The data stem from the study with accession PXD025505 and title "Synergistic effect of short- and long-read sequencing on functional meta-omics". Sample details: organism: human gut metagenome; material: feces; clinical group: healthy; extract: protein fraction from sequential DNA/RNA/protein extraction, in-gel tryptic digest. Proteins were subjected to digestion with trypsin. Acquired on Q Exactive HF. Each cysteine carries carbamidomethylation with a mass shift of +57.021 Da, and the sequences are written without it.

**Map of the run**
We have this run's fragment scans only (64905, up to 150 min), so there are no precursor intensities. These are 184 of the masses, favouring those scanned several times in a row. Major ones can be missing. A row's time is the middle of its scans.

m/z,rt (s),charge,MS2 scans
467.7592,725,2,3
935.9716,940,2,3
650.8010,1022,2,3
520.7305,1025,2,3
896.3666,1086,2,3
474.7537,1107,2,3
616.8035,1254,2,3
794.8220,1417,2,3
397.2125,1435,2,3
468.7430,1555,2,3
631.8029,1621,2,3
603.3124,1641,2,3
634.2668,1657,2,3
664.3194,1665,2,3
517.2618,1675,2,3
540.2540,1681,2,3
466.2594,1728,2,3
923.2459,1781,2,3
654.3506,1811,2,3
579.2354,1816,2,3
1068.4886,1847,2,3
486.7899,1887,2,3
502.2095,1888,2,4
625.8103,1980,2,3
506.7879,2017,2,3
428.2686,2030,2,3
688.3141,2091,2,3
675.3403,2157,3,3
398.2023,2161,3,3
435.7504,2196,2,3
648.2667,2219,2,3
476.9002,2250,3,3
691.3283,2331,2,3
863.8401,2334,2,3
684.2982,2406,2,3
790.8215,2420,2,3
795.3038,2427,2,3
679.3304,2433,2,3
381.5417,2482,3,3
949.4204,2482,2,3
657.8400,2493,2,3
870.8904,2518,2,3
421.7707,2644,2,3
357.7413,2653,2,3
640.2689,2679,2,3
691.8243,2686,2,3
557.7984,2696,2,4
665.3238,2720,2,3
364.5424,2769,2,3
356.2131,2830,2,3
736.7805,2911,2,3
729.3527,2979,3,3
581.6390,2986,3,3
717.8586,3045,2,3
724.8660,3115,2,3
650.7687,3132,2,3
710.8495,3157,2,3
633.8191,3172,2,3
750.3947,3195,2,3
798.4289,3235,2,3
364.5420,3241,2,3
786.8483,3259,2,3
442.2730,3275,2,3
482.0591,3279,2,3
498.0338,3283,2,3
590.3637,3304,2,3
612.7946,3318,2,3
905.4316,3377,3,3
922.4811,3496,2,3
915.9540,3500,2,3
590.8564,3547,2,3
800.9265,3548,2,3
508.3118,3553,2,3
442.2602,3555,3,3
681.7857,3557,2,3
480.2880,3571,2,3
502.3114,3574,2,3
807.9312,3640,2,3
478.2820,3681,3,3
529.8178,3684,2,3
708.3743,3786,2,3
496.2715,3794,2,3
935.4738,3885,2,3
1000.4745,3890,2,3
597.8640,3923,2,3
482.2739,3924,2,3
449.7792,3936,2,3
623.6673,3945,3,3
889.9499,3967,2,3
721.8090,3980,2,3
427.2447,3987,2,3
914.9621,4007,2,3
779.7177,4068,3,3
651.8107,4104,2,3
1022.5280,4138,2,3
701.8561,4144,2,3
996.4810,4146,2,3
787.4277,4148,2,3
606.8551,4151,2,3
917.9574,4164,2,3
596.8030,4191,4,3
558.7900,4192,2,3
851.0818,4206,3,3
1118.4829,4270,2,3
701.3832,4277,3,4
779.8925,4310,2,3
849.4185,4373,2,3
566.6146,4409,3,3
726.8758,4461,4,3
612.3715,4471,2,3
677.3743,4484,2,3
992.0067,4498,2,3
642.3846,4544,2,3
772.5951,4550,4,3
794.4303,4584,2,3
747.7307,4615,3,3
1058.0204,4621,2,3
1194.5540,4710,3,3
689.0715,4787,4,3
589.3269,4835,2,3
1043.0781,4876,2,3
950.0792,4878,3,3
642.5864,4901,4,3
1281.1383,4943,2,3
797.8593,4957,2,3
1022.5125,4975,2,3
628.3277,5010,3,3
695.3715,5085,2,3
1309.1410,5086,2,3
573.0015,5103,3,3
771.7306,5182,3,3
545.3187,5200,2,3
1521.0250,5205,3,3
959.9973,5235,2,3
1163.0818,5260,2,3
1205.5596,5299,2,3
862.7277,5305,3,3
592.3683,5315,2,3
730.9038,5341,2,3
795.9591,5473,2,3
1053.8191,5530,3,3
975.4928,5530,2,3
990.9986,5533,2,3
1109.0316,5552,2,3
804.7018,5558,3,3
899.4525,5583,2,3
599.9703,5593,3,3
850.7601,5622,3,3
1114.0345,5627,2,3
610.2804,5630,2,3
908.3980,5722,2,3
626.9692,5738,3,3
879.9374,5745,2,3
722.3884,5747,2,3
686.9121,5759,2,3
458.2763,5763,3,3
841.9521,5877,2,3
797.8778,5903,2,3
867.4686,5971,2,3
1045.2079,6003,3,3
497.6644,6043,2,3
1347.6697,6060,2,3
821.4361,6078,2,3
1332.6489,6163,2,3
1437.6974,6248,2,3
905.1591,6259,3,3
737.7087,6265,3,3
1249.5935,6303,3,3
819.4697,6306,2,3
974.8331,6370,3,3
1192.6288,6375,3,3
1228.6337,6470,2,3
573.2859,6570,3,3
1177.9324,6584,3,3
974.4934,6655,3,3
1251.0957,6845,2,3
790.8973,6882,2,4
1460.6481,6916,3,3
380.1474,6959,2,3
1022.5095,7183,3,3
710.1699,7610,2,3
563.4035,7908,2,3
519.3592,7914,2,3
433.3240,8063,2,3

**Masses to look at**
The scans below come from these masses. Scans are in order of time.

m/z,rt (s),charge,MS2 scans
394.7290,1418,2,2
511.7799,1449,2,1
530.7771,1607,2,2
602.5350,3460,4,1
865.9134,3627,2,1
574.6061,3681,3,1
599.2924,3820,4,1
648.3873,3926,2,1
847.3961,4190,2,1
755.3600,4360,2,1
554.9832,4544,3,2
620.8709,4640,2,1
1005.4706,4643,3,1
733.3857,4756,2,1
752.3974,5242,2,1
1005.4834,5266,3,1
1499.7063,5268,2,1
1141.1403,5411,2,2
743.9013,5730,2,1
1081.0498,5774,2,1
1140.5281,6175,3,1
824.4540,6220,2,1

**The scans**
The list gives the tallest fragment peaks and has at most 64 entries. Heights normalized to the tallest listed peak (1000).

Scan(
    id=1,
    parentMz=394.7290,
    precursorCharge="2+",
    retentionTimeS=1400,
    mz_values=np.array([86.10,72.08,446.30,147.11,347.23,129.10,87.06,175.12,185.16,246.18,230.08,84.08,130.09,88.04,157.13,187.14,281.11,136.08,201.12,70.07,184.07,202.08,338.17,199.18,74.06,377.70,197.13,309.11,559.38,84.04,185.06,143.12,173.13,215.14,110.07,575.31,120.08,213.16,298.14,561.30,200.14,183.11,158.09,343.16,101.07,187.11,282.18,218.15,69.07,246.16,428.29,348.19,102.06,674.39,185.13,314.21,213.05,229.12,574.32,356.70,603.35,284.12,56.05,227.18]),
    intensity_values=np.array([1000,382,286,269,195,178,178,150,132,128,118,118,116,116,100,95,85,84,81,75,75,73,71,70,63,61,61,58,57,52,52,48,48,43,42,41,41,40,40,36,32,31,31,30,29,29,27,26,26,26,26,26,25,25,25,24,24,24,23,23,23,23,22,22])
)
Candidates:
#1 NDIVTVK (confident)
Annotated peaks:
- y1, 147.11
- y2, 246.18
- y3, 347.23
- y4, 446.30
- y5, 559.38
- b2, 230.08
- b3, 343.16
- y1-H2O, 129.10
- y1-NH3, 130.09
- y4-H2O, 428.29
- y4-NH3^2, 215.14
- b2-NH3, 213.05
- a1, 87.06
- a2, 202.08
- int. VT-CO, 173.13
- int. VT-H2O, 183.11
- int. IV-CO, 185.16
- int. VT, 201.12
- int. IV, 213.16
- int. DI, 229.12
- int. IVT, 314.21
- imm. V, 72.08
- imm. T, 74.06
- imm. K-NH3, 84.08
- imm. L/I, 86.10
- imm. D, 88.04

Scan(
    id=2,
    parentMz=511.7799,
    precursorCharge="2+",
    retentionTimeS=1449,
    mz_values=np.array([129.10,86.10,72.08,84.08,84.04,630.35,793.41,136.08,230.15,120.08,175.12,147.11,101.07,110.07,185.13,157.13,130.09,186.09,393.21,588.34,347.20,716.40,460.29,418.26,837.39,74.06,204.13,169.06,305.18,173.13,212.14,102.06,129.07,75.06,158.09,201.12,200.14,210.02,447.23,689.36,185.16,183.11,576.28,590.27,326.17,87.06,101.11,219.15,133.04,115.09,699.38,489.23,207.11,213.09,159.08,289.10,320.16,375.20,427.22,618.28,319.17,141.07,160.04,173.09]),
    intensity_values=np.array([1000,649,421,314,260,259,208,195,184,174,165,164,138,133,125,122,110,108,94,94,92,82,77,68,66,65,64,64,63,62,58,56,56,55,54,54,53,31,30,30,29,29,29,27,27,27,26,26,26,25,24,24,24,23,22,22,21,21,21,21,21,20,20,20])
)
Candidates:
#1 TKYPDLTGK (confident)
Annotated peaks:
- y1, 147.11
- y2, 204.13
- y3, 305.18
- y4, 418.26
- y6, 630.35
- y7, 793.41
- b2, 230.15
- b3, 393.21
- y1-H2O, 129.10
- y1-NH3, 130.09
- y4-NH3^2, 201.12
- b2-H2O, 212.14
- b3-H2O, 375.20
- a1, 74.06
- int. PDL, 326.17
- int. PDLT, 427.22
- int. YPDL, 489.23
- imm. K-NH3, 84.08
- imm. L/I, 86.10
- imm. K, 101.11
- imm. Y, 136.08

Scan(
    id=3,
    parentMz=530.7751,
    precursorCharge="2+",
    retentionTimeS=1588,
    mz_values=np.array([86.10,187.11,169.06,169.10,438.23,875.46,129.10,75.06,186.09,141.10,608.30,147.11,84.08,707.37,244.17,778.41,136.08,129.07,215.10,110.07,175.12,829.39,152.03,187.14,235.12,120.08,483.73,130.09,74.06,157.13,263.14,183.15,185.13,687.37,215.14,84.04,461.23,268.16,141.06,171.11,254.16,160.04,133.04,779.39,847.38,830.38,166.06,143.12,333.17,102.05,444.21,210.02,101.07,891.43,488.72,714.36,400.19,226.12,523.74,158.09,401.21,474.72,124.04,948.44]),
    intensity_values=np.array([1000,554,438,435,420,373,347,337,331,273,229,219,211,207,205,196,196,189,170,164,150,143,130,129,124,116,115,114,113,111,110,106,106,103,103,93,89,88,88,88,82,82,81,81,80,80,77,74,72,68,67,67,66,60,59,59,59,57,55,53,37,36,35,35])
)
Candidates:
#1 GQPAVFQGEK (confident)
Annotated peaks:
- y1, 147.11
- y3, 333.17
- y4, 461.23
- y5, 608.30
- y6, 707.37
- y7, 778.41
- y8, 875.46
- y8^2, 438.23
- b2, 186.09
- y1-H2O, 129.10
- y1-NH3, 130.09
- y4-NH3, 444.21
- b2-NH3, 169.06
- a2, 158.09
- int. PAV, 268.16
- imm. E-H2O, 84.04
- imm. K-NH3, 84.08
- imm. Q, 101.07
- imm. E, 102.05
- imm. F, 120.08

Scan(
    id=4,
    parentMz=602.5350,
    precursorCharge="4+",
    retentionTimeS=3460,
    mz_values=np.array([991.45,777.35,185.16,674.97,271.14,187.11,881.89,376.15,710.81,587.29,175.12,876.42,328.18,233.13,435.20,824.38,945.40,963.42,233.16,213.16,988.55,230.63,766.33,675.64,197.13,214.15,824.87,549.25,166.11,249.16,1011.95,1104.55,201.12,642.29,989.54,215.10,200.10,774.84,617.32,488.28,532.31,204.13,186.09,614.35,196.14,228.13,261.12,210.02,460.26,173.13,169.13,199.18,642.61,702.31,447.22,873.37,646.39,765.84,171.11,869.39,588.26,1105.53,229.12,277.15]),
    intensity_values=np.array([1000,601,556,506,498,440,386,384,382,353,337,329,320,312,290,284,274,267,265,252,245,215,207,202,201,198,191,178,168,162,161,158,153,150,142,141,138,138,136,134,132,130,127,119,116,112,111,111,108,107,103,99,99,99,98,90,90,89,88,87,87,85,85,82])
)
Candidates:
#1 AAQLPYDVQHADIDYMDERR picked at isotope +1 (confident)
Annotated peaks:
- y1, 175.12
- y2^2, 166.11
- y3, 460.26
- y3^2, 230.63
- y6, 869.39
- y6^2, 435.20
- y8^2, 549.25
- y10^2, 642.29
- y11^2, 710.81
- y12^2, 774.84
- y13^2, 824.38
- y14^2, 881.89
- y14^3, 588.26
- y15^2, 963.42
- y15^3, 642.61
- y16^2, 1011.95
- y16^3, 674.97
- b3, 271.14
- y11-NH3^2, 702.31
- y12-H2O^2, 765.84
- y12-NH3^2, 766.33
- y14-NH3^2, 873.37
- b10-H2O, 1105.53
- int. PYD, 376.15

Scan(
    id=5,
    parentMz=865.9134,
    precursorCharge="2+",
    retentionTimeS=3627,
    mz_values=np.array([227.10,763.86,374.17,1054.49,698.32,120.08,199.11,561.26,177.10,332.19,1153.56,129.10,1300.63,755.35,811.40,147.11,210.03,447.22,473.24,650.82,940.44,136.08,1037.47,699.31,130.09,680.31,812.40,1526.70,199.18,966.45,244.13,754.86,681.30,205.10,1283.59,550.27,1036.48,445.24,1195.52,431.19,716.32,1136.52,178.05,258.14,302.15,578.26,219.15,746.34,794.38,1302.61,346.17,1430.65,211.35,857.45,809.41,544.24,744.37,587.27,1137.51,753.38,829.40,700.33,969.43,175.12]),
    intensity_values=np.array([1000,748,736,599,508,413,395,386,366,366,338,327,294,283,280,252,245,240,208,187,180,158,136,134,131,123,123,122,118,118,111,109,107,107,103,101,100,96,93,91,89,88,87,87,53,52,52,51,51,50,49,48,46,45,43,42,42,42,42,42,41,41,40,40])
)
Candidates:
#1 GFPEFVNELHNN[Deamidated]GQK (confident)
Annotated peaks:
- y1, 147.11
- y3, 332.19
- y4, 447.22
- y5, 561.26
- y6, 698.32
- y7, 811.40
- y8, 940.44
- y9, 1054.49
- y10, 1153.56
- y11, 1300.63
- y11^2, 650.82
- y13^2, 763.86
- b2, 205.10
- b3, 302.15
- b4, 431.19
- b5, 578.26
- y1-H2O, 129.10
- y1-NH3, 130.09
- y2-NH3, 258.14
- y5-NH3, 544.24
- y6-NH3, 681.30
- y7-NH3, 794.38
- y9-H2O, 1036.48
- y9-NH3, 1037.47
- y10-NH3, 1136.52
- y11-NH3, 1283.59
- y13-H2O^2, 754.86
- y13-NH3^2, 755.35
- a2, 177.10
- a5, 550.27
- int. PE-CO, 199.11
- int. PE, 227.10
- int. FPE, 374.17
- int. PEFV, 473.24
- int. PEFVNE, 716.32
- imm. F, 120.08

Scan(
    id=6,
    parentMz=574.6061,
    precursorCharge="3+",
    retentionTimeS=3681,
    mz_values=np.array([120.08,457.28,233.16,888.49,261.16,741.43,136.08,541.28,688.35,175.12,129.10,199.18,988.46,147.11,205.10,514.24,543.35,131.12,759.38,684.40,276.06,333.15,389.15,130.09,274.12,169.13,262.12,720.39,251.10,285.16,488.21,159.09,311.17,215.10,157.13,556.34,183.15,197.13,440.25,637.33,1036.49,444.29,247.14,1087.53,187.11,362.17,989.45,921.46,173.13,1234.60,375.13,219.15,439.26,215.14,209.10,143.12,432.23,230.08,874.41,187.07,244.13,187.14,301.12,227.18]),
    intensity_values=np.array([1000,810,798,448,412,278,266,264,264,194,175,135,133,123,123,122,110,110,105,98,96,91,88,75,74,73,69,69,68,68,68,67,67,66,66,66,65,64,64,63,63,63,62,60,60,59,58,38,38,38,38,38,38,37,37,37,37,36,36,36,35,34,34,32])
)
Candidates:
#1 LCDVFVNDAFGTAHR (confident)
Annotated peaks:
- y1, 175.12
- y5, 541.28
- y6, 688.35
- y7, 759.38
- y8, 874.41
- y9, 988.46
- y10, 1087.53
- y11, 1234.60
- b2, 274.12
- b3, 389.15
- b4, 488.21
- int. DVF, 362.17
- int. CDV, 375.13
- imm. F, 120.08

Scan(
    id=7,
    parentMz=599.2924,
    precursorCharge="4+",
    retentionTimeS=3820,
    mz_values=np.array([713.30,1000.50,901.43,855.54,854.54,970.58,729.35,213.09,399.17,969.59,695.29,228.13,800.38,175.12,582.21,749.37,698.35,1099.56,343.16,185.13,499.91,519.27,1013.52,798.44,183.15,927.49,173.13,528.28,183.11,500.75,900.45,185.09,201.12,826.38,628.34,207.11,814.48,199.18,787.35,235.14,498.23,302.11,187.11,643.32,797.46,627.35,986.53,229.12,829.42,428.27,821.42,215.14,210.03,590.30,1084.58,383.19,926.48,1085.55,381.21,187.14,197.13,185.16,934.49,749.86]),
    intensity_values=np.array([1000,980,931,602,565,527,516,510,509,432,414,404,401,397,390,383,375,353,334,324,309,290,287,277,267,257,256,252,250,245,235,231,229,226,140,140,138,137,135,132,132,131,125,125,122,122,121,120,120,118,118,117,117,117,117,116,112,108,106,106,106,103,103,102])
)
Candidates:
#1 HTCGGSLIAPDWVVTAGHCISR (fairly confident)
Annotated peaks:
- y1, 175.12
- y6, 729.35
- y7, 800.38
- y8, 901.43
- y9, 1000.50
- y9^2, 500.75
- y10, 1099.56
- y11^2, 643.32
- y13^2, 749.37
- y13^3, 499.91
- b7, 713.30
- b8, 826.38
- b6-H2O, 582.21
- b7-H2O, 695.29
- int. PDW, 399.17
- int. PDWV, 498.23

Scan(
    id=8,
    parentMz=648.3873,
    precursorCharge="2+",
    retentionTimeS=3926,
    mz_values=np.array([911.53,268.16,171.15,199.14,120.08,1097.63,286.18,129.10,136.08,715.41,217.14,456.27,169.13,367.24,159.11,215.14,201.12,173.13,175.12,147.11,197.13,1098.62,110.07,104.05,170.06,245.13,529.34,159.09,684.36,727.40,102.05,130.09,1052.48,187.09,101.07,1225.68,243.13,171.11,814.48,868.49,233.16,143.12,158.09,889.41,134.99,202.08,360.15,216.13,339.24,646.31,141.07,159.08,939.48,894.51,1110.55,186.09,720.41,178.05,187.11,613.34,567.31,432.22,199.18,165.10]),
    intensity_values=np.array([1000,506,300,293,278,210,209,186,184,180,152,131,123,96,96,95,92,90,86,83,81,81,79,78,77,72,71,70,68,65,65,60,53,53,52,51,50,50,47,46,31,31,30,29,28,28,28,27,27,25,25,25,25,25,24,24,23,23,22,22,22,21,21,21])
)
Candidates:
#1 VVSVPVGEALIGR (confident)
Annotated peaks:
- y1, 175.12
- y5, 529.34
- y7, 715.41
- y8, 814.48
- y9, 911.53
- y9^2, 456.27
- y11, 1097.63
- b2, 199.14
- b3, 286.18
- y1-NH3, 158.09
- y9-NH3, 894.51
- b3-H2O, 268.16
- b4-H2O, 367.24
- a2, 171.15
- int. IG-CO, 143.12
- int. VS-CO, 159.11
- int. VP-CO, 169.13
- int. IG, 171.11
- int. VS, 187.11
- int. VP, 197.13
- imm. E, 102.05

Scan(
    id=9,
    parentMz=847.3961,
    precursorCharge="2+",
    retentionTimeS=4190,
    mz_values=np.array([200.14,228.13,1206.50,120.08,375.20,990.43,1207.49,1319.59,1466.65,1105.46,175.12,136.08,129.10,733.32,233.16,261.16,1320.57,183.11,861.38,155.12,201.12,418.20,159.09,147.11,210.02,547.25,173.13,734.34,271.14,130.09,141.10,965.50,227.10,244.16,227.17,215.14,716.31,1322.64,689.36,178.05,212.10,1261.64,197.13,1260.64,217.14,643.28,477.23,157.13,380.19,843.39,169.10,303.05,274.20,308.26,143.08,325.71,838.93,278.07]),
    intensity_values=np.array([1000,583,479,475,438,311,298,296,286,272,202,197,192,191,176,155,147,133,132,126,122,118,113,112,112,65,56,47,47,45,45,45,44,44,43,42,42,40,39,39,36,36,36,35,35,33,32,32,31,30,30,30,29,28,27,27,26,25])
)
Candidates:
#1 NIFLTDEQWENER (confident)
Annotated peaks:
- y1, 175.12
- y3, 418.20
- y4, 547.25
- y5, 733.32
- y6, 861.38
- y7, 990.43
- y8, 1105.46
- y9, 1206.50
- y10, 1319.59
- y11, 1466.65
- b2, 228.13
- b3, 375.20
- a2, 200.14
- int. LT-H2O, 197.13
- int. LT, 215.14
- int. IF-CO, 233.16
- int. IF, 261.16
- int. FLTD, 477.23
- imm. F, 120.08
- imm. W, 159.09

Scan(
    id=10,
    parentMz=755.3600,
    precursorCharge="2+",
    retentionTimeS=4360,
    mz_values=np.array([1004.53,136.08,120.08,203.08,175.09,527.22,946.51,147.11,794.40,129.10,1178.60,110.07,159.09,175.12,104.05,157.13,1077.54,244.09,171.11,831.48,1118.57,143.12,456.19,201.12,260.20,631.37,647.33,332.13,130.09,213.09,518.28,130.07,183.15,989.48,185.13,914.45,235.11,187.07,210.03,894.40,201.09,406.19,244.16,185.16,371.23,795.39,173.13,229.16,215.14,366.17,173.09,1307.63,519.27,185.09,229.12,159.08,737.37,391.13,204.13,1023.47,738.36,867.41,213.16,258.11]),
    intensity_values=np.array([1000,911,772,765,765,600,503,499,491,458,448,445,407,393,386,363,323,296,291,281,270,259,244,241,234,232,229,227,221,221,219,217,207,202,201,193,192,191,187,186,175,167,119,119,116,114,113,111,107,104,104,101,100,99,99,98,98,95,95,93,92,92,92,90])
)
Candidates:
#1 MAETMDTVIEEIK (confident)
Annotated peaks:
- y1, 147.11
- y2, 260.20
- y4, 518.28
- y5, 631.37
- y7, 831.48
- y8, 946.51
- y9, 1077.54
- y10, 1178.60
- y11, 1307.63
- b2, 203.08
- b3, 332.13
- y1-H2O, 129.10
- y1-NH3, 130.09
- y3-H2O, 371.23
- a2, 175.09
- imm. M, 104.05

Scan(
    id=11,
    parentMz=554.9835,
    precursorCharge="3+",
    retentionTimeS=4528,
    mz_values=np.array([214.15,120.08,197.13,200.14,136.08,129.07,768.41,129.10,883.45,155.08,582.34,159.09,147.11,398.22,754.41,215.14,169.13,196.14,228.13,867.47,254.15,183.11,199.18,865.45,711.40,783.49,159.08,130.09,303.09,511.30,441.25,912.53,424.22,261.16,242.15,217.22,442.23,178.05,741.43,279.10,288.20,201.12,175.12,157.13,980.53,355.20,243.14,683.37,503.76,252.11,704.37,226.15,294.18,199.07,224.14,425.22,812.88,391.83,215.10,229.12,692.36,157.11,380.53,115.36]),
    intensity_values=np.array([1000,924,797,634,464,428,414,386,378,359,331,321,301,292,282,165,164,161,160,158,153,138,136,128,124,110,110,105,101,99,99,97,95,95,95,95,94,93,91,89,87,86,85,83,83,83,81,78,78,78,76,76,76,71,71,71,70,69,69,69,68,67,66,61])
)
Candidates:
#1 QIPGVTSIVWALHNK (confident)
Annotated peaks:
- y1, 147.11
- y2, 261.16
- y3, 398.22
- y4, 511.30
- y5, 582.34
- y6, 768.41
- y7, 867.47
- y13^2, 711.40
- b2, 242.15
- b7, 683.37
- y1-H2O, 129.10
- y1-NH3, 130.09
- b2-H2O, 224.14
- a2, 214.15
- int. PGV, 254.15
- int. PGVT, 355.20
- int. PGVTS, 442.23
- imm. W, 159.09

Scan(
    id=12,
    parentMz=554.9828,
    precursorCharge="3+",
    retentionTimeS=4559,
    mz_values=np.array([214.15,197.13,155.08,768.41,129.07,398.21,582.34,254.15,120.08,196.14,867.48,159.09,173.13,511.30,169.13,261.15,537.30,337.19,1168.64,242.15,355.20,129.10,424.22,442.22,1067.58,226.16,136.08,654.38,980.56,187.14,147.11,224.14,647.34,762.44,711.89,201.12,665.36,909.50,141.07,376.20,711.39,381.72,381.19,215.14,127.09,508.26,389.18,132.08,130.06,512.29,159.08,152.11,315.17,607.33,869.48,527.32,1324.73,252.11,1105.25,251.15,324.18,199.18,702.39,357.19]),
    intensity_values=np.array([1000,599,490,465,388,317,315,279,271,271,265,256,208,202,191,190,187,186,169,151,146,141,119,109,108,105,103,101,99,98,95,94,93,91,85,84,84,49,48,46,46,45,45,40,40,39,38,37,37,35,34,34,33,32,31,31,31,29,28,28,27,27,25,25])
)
The same precursor as scan 11. Recurring here: that scan's y1, y2, y3, y4, y5, y6, y7 and y13^2.
Candidates:
#1 QIPGVTSIVWALHNK (confident)
Annotated peaks:
- y1, 147.11
- y2, 261.15
- y3, 398.21
- y4, 511.30
- y5, 582.34
- y6, 768.41
- y7, 867.48
- y8, 980.56
- y9, 1067.58
- y10, 1168.64
- y12, 1324.73
- y13^2, 711.39
- y14^3, 512.29
- b2, 242.15
- y1-H2O, 129.10
- y3-NH3, 381.19
- y6-NH3^2, 376.20
- y13-H2O^2, 702.39
- b2-H2O, 224.14
- b7-H2O, 665.36
- a2, 214.15
- int. PG-CO, 127.09
- int. PG, 155.08
- int. VT-CO, 173.13
- int. VT, 201.12
- int. LH, 251.15
- int. HN, 252.11
- int. PGV, 254.15
- int. PGVT, 355.20
- int. VWA, 357.19
- int. PGVTS, 442.22
- int. WALH, 508.26
- imm. W, 159.09

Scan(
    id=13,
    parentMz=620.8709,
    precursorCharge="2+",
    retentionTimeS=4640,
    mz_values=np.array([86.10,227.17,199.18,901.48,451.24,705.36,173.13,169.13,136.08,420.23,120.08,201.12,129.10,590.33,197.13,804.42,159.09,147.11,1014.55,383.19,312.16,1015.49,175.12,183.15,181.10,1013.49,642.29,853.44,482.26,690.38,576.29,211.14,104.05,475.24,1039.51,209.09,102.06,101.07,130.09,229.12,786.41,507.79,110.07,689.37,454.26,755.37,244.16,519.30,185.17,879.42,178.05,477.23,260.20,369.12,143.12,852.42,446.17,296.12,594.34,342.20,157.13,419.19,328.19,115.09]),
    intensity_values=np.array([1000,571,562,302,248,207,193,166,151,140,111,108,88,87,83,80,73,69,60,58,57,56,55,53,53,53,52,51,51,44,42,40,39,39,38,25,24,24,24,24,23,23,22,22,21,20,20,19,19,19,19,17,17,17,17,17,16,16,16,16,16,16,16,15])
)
Candidates:
#1 LLLPVDAVCIK (confident)
Annotated peaks:
- y1, 147.11
- y2, 260.20
- y3, 420.23
- y4, 519.30
- y5, 590.33
- y6, 705.36
- y7, 804.42
- y8, 901.48
- y8^2, 451.24
- y9, 1014.55
- y9^2, 507.79
- b2, 227.17
- y1-H2O, 129.10
- y1-NH3, 130.09
- a2, 199.18
- int. PV-CO, 169.13
- int. LP-CO, 183.15
- int. PV, 197.13
- int. LP, 211.14
- int. PVD, 312.16
- int. PVDA, 383.19
- int. DAVC, 446.17
- int. PVDAV, 482.26
- int. PVDAVC, 642.29
- imm. L/I, 86.10

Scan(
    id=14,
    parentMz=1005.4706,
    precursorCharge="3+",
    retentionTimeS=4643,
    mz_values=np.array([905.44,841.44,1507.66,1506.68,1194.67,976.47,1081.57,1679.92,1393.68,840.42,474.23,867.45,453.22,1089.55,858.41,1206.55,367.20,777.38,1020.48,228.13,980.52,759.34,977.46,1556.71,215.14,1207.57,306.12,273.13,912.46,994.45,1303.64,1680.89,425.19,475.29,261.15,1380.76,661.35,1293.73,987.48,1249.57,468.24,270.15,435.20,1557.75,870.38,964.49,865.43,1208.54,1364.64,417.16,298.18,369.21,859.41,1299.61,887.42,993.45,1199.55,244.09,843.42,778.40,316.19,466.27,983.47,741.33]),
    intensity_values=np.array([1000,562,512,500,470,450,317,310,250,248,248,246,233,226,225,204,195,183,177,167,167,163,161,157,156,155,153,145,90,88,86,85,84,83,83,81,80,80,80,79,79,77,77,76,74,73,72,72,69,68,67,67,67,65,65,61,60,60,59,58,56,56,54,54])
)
Candidates:
#1 TLTAEDQVISAASCTTNCLAPM[Oxidation]ADTLNK picked at isotope +2 (leaning)
#2 TLTAEDQVISAASCTTN[Deamidated]CLAPM[Oxidation]ADTLNK picked at isotope +1 (doubtful)
A deamidated peptide is hard to tell from a heavier isotope of the unmodified one.
Annotated peaks, taking the likeliest candidate:
- y2, 261.15
- y4, 475.29
- y6, 661.35
- y8, 905.44
- y8^2, 453.22
- y9, 976.47
- y10, 1089.55
- y11, 1249.57
- b2, 215.14
- b3, 316.19
- b7, 759.34
- b8, 858.41
- y8-CH4SO, 841.44
- y8-H2O, 887.42
- b3-H2O, 298.18
- b4-H2O, 369.21
- b7-H2O, 741.33
- b8-H2O, 840.42
- precursor-CH4SO^3, 983.47
- precursor^2, 1506.68
- int. TAED, 417.16

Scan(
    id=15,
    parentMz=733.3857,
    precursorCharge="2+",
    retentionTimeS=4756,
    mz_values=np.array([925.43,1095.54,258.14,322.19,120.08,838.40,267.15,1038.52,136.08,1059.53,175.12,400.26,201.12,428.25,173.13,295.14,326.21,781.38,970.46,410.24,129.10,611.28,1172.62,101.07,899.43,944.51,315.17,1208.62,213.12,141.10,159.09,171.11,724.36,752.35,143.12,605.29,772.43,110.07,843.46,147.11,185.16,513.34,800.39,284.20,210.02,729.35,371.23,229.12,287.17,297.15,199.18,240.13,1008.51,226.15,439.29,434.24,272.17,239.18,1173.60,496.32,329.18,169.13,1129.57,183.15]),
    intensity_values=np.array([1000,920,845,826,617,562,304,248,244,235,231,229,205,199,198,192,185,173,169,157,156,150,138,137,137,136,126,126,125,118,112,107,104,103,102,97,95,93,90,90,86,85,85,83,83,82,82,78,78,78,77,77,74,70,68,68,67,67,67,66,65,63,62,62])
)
Candidates:
#1 SGLLGLSGGLSSDFR (confident)
Annotated peaks:
- y1, 175.12
- y2, 322.19
- y5, 611.28
- y6, 724.36
- y7, 781.38
- y8, 838.40
- y9, 925.43
- y10, 1038.52
- y11, 1095.54
- y12, 1208.62
- b3, 258.14
- b4, 371.23
- b5, 428.25
- b3-H2O, 240.13
- b5-H2O, 410.24
- a5, 400.26
- int. GL-CO, 143.12
- int. GL, 171.11
- int. LS-CO, 173.13
- int. LS, 201.12
- int. GLL, 284.20
- int. GLSG, 315.17
- imm. F, 120.08

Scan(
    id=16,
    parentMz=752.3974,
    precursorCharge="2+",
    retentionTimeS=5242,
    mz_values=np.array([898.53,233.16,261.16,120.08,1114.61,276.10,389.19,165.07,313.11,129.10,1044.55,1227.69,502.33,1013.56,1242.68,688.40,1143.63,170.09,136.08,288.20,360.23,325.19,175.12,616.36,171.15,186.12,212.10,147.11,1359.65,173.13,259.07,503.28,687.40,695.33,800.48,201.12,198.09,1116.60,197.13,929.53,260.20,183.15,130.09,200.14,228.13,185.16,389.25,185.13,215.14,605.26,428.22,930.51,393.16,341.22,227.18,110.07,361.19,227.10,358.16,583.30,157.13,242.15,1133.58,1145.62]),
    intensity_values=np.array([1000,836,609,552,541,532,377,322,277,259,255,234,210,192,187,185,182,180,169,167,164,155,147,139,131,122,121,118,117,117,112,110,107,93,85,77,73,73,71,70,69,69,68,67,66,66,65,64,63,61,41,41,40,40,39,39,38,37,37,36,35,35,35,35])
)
Candidates:
#1 M[Oxidation]QITDPIADLLTR picked at isotope +1 (confident)
Annotated peaks:
- y1, 175.12
- y3, 389.25
- y4, 502.33
- y6, 688.40
- y8, 898.53
- y9, 1013.56
- y10, 1114.61
- y11, 1227.69
- b2, 276.10
- b3, 389.19
- b5, 605.26
- b2-CH4SO, 212.10
- b2-NH3, 259.07
- b3-CH4SO, 325.19
- a3, 361.19

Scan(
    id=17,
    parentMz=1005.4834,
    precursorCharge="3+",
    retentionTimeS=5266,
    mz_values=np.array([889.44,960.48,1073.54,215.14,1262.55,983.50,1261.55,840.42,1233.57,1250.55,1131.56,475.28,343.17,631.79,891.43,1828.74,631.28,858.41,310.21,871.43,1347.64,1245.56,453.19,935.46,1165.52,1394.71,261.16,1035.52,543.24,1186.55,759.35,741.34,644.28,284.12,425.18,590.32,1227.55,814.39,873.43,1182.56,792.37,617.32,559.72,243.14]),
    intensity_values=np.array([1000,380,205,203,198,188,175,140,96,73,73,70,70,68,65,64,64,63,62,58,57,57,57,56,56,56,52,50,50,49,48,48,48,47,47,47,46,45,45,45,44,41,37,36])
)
Candidates:
#1 TLTAEDQVISAASCTTNCLAPM[Oxidation]ADTLNK picked at isotope +2 (leaning)
#2 TLTAEDQVISAASCTTN[Deamidated]CLAPM[Oxidation]ADTLNK picked at isotope +1 (doubtful)
A deamidated peptide is hard to tell from a heavier isotope of the unmodified one.
Annotated peaks, taking the likeliest candidate:
- y2, 261.16
- y4, 475.28
- y5, 590.32
- b2, 215.14
- b6, 631.28
- b7, 759.35
- b8, 858.41
- y22-H2O^2, 1182.56
- b7-H2O, 741.34
- b8-H2O, 840.42

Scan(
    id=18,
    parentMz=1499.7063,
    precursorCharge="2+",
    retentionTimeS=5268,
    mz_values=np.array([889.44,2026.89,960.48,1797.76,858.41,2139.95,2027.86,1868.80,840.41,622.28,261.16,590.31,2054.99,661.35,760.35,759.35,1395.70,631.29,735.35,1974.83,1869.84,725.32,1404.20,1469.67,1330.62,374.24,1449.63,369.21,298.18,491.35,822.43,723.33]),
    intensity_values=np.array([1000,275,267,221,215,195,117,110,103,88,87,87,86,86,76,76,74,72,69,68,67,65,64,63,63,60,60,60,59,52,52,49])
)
Candidates:
#1 TLTAEDQVISAASCTTN[Deamidated]CLAPMADTLNK picked at isotope +1 (fairly confident)
Annotated peaks:
- y2, 261.16
- y3, 374.24
- y5, 590.31
- y6, 661.35
- y8, 889.44
- y9, 960.48
- y16, 1797.76
- y17, 1868.80
- y19, 2026.89
- y20, 2139.95
- b6, 631.29
- b7, 759.35
- b8, 858.41
- y12-H2O, 1330.62
- b3-H2O, 298.18
- b4-H2O, 369.21
- b8-H2O, 840.41
- b7 isotope, 760.35

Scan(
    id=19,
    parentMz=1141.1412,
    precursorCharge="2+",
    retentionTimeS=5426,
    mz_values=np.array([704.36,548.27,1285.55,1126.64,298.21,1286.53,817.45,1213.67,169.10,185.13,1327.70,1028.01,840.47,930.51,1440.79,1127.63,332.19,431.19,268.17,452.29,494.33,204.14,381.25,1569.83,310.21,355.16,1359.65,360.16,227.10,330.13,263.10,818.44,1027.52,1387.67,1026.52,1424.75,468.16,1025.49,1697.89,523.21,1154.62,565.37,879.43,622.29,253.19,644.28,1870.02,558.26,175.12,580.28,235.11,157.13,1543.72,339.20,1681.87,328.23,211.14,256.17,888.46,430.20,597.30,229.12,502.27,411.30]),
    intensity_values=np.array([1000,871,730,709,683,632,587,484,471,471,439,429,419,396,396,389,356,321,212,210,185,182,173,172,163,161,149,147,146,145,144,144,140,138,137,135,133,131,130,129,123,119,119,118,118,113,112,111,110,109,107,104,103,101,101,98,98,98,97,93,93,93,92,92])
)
Candidates:
#1 AILLTAQELNSPVILGVSEGAGK picked at isotope +1 (fairly confident)
Annotated peaks:
- y2, 204.14
- y4, 332.19
- y6, 548.27
- y8, 704.36
- y9, 817.45
- y10, 930.51
- y12, 1126.64
- y13, 1213.67
- y14, 1327.70
- y15, 1440.79
- y16, 1569.83
- y17, 1697.89
- y19, 1870.02
- b2, 185.13
- b3, 298.21
- b4, 411.30
- b8, 840.47
- b11, 1154.62
- b5-H2O, 494.33
- b6-H2O, 565.37
- a2, 157.13
- int. PVI, 310.21

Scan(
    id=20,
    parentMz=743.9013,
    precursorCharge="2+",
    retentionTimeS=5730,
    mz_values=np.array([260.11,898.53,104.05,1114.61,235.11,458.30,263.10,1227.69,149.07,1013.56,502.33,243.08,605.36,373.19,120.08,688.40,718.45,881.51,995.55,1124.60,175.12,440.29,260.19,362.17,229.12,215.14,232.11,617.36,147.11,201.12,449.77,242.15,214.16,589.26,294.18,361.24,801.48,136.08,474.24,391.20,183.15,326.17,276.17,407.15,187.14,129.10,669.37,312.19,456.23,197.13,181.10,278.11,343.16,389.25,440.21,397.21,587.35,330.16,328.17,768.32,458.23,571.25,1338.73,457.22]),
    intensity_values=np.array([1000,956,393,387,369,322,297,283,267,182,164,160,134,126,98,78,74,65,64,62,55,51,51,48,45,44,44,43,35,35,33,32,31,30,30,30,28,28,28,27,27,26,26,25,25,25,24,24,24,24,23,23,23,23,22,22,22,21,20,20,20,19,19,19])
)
Candidates:
#1 MQITDPIADLLTR (confident)
Annotated peaks:
- y1, 175.12
- y2, 276.17
- y3, 389.25
- y4, 502.33
- y5, 617.36
- y6, 688.40
- y7, 801.48
- y8, 898.53
- y8^2, 449.77
- y9, 1013.56
- y10, 1114.61
- y11, 1227.69
- b2, 260.11
- b3, 373.19
- b4, 474.24
- b5, 589.26
- y8-NH3, 881.51
- y9-H2O, 995.55
- y12-NH3, 1338.73
- y12-H2O^2, 669.37
- b2-NH3, 243.08
- b4-H2O, 456.23
- b5-H2O, 571.25
- a2, 232.11
- int. IT-CO, 187.14
- int. IT-H2O, 197.13
- int. DL-CO, 201.12
- int. QI-CO, 214.16
- int. IT, 215.14
- int. DL, 229.12
- int. QI, 242.15
- int. DPI, 326.17
- int. ITD, 330.16
- int. DPIA, 397.21
- int. QITD, 458.23
- imm. M, 104.05
Probably mixed in: DFVENYIFPTLK (2+), giving y1 147.11, y2 260.19, b2 263.10, y3 361.24, b3 362.17, y4 458.30, y5 605.36, y6 718.45, b6 768.32, y9 1124.60

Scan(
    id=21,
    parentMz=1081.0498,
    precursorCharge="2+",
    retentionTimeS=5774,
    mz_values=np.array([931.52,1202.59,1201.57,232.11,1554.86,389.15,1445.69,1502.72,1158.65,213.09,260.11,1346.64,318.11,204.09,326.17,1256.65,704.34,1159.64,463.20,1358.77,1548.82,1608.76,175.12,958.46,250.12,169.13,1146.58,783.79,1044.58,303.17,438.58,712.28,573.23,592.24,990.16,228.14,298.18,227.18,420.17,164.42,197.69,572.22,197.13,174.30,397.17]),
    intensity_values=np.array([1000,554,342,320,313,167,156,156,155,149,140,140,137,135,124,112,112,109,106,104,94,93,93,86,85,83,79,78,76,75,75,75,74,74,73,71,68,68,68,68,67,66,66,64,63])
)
Candidates:
#1 CVEGCPVSINIPGFIEQIK picked at isotope +1 (fairly confident)
Annotated peaks:
- y8, 931.52
- y10, 1158.65
- y12, 1358.77
- y14, 1554.86
- b2, 260.11
- b3, 389.15
- a2, 232.11

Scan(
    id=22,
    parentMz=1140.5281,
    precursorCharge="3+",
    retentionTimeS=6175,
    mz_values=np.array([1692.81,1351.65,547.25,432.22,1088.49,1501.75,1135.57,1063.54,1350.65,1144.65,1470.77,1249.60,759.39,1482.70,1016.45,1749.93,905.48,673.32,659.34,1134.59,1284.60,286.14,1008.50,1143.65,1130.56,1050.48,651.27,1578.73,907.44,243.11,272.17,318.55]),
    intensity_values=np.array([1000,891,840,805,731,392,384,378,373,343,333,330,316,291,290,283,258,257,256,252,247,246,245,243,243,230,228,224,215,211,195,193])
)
Candidates:
#1 ETGEVKDQEIFMGDFPLMTDAGTFVIN[Deamidated]GAER picked at isotope +1 (tentative)
#2 ETGEVKDQEIFMGDFPLMTDAGTFVINGAER picked at isotope +2 (doubtful)
A deamidated peptide is hard to tell from a heavier isotope of the unmodified one.
Annotated peaks, taking the likeliest candidate:
- y4, 432.22
- y5, 547.25
- y7, 759.39
- y11, 1135.57
- y13, 1351.65
- y14, 1482.70
- y16, 1692.81
- b9, 1016.45
- y15-NH3, 1578.73

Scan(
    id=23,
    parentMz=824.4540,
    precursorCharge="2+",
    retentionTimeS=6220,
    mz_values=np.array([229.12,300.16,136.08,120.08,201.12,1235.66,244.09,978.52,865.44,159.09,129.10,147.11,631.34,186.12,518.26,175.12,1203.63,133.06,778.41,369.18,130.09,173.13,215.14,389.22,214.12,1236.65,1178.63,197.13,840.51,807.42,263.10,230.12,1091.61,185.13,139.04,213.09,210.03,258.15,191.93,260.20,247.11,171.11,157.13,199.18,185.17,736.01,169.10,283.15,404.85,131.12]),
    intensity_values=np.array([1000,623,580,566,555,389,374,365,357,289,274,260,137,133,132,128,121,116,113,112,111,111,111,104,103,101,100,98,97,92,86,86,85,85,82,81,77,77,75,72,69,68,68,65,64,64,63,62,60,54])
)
Candidates:
#1 VEALGSILSFLENQK (confident)
Annotated peaks:
- y1, 147.11
- y3, 389.22
- y4, 518.26
- y5, 631.34
- y6, 778.41
- y7, 865.44
- y8, 978.52
- y9, 1091.61
- y10, 1178.63
- y11, 1235.66
- b2, 229.12
- b3, 300.16
- y1-H2O, 129.10
- y1-NH3, 130.09
- y2-NH3, 258.15
- a2, 201.12
- int. AL-CO, 157.13
- int. LG, 171.11
- int. AL, 185.13
- int. EN, 244.09
- imm. F, 120.08

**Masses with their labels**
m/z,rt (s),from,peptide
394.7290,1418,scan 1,NDIVTVK
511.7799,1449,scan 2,TKYPDLTGK
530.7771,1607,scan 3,GQPAVFQGEK
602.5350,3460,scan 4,AAQLPYDVQHADIDYMDERR picked at isotope +1
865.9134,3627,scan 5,GFPEFVNELHNN[Deamidated]GQK
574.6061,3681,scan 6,LCDVFVNDAFGTAHR
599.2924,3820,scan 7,HTCGGSLIAPDWVVTAGHCISR
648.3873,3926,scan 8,VVSVPVGEALIGR
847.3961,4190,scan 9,NIFLTDEQWENER
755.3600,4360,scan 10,MAETMDTVIEEIK
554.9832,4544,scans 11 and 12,QIPGVTSIVWALHNK
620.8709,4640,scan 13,LLLPVDAVCIK
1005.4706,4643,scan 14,TLTAEDQVISAASCTTNCLAPM[Oxidation]ADTLNK picked at isotope +2 (uncertain)
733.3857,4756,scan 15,SGLLGLSGGLSSDFR
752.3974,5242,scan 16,M[Oxidation]QITDPIADLLTR picked at isotope +1
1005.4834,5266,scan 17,TLTAEDQVISAASCTTNCLAPM[Oxidation]ADTLNK picked at isotope +2 (uncertain)
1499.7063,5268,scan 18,TLTAEDQVISAASCTTN[Deamidated]CLAPMADTLNK picked at isotope +1
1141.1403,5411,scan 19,AILLTAQELNSPVILGVSEGAGK picked at isotope +1
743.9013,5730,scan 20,MQITDPIADLLTR
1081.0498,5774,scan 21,CVEGCPVSINIPGFIEQIK picked at isotope +1
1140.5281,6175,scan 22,ETGEVKDQEIFMGDFPLMTDAGTFVIN[Deamidated]GAER picked at isotope +1 (uncertain)
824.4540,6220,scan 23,VEALGSILSFLENQK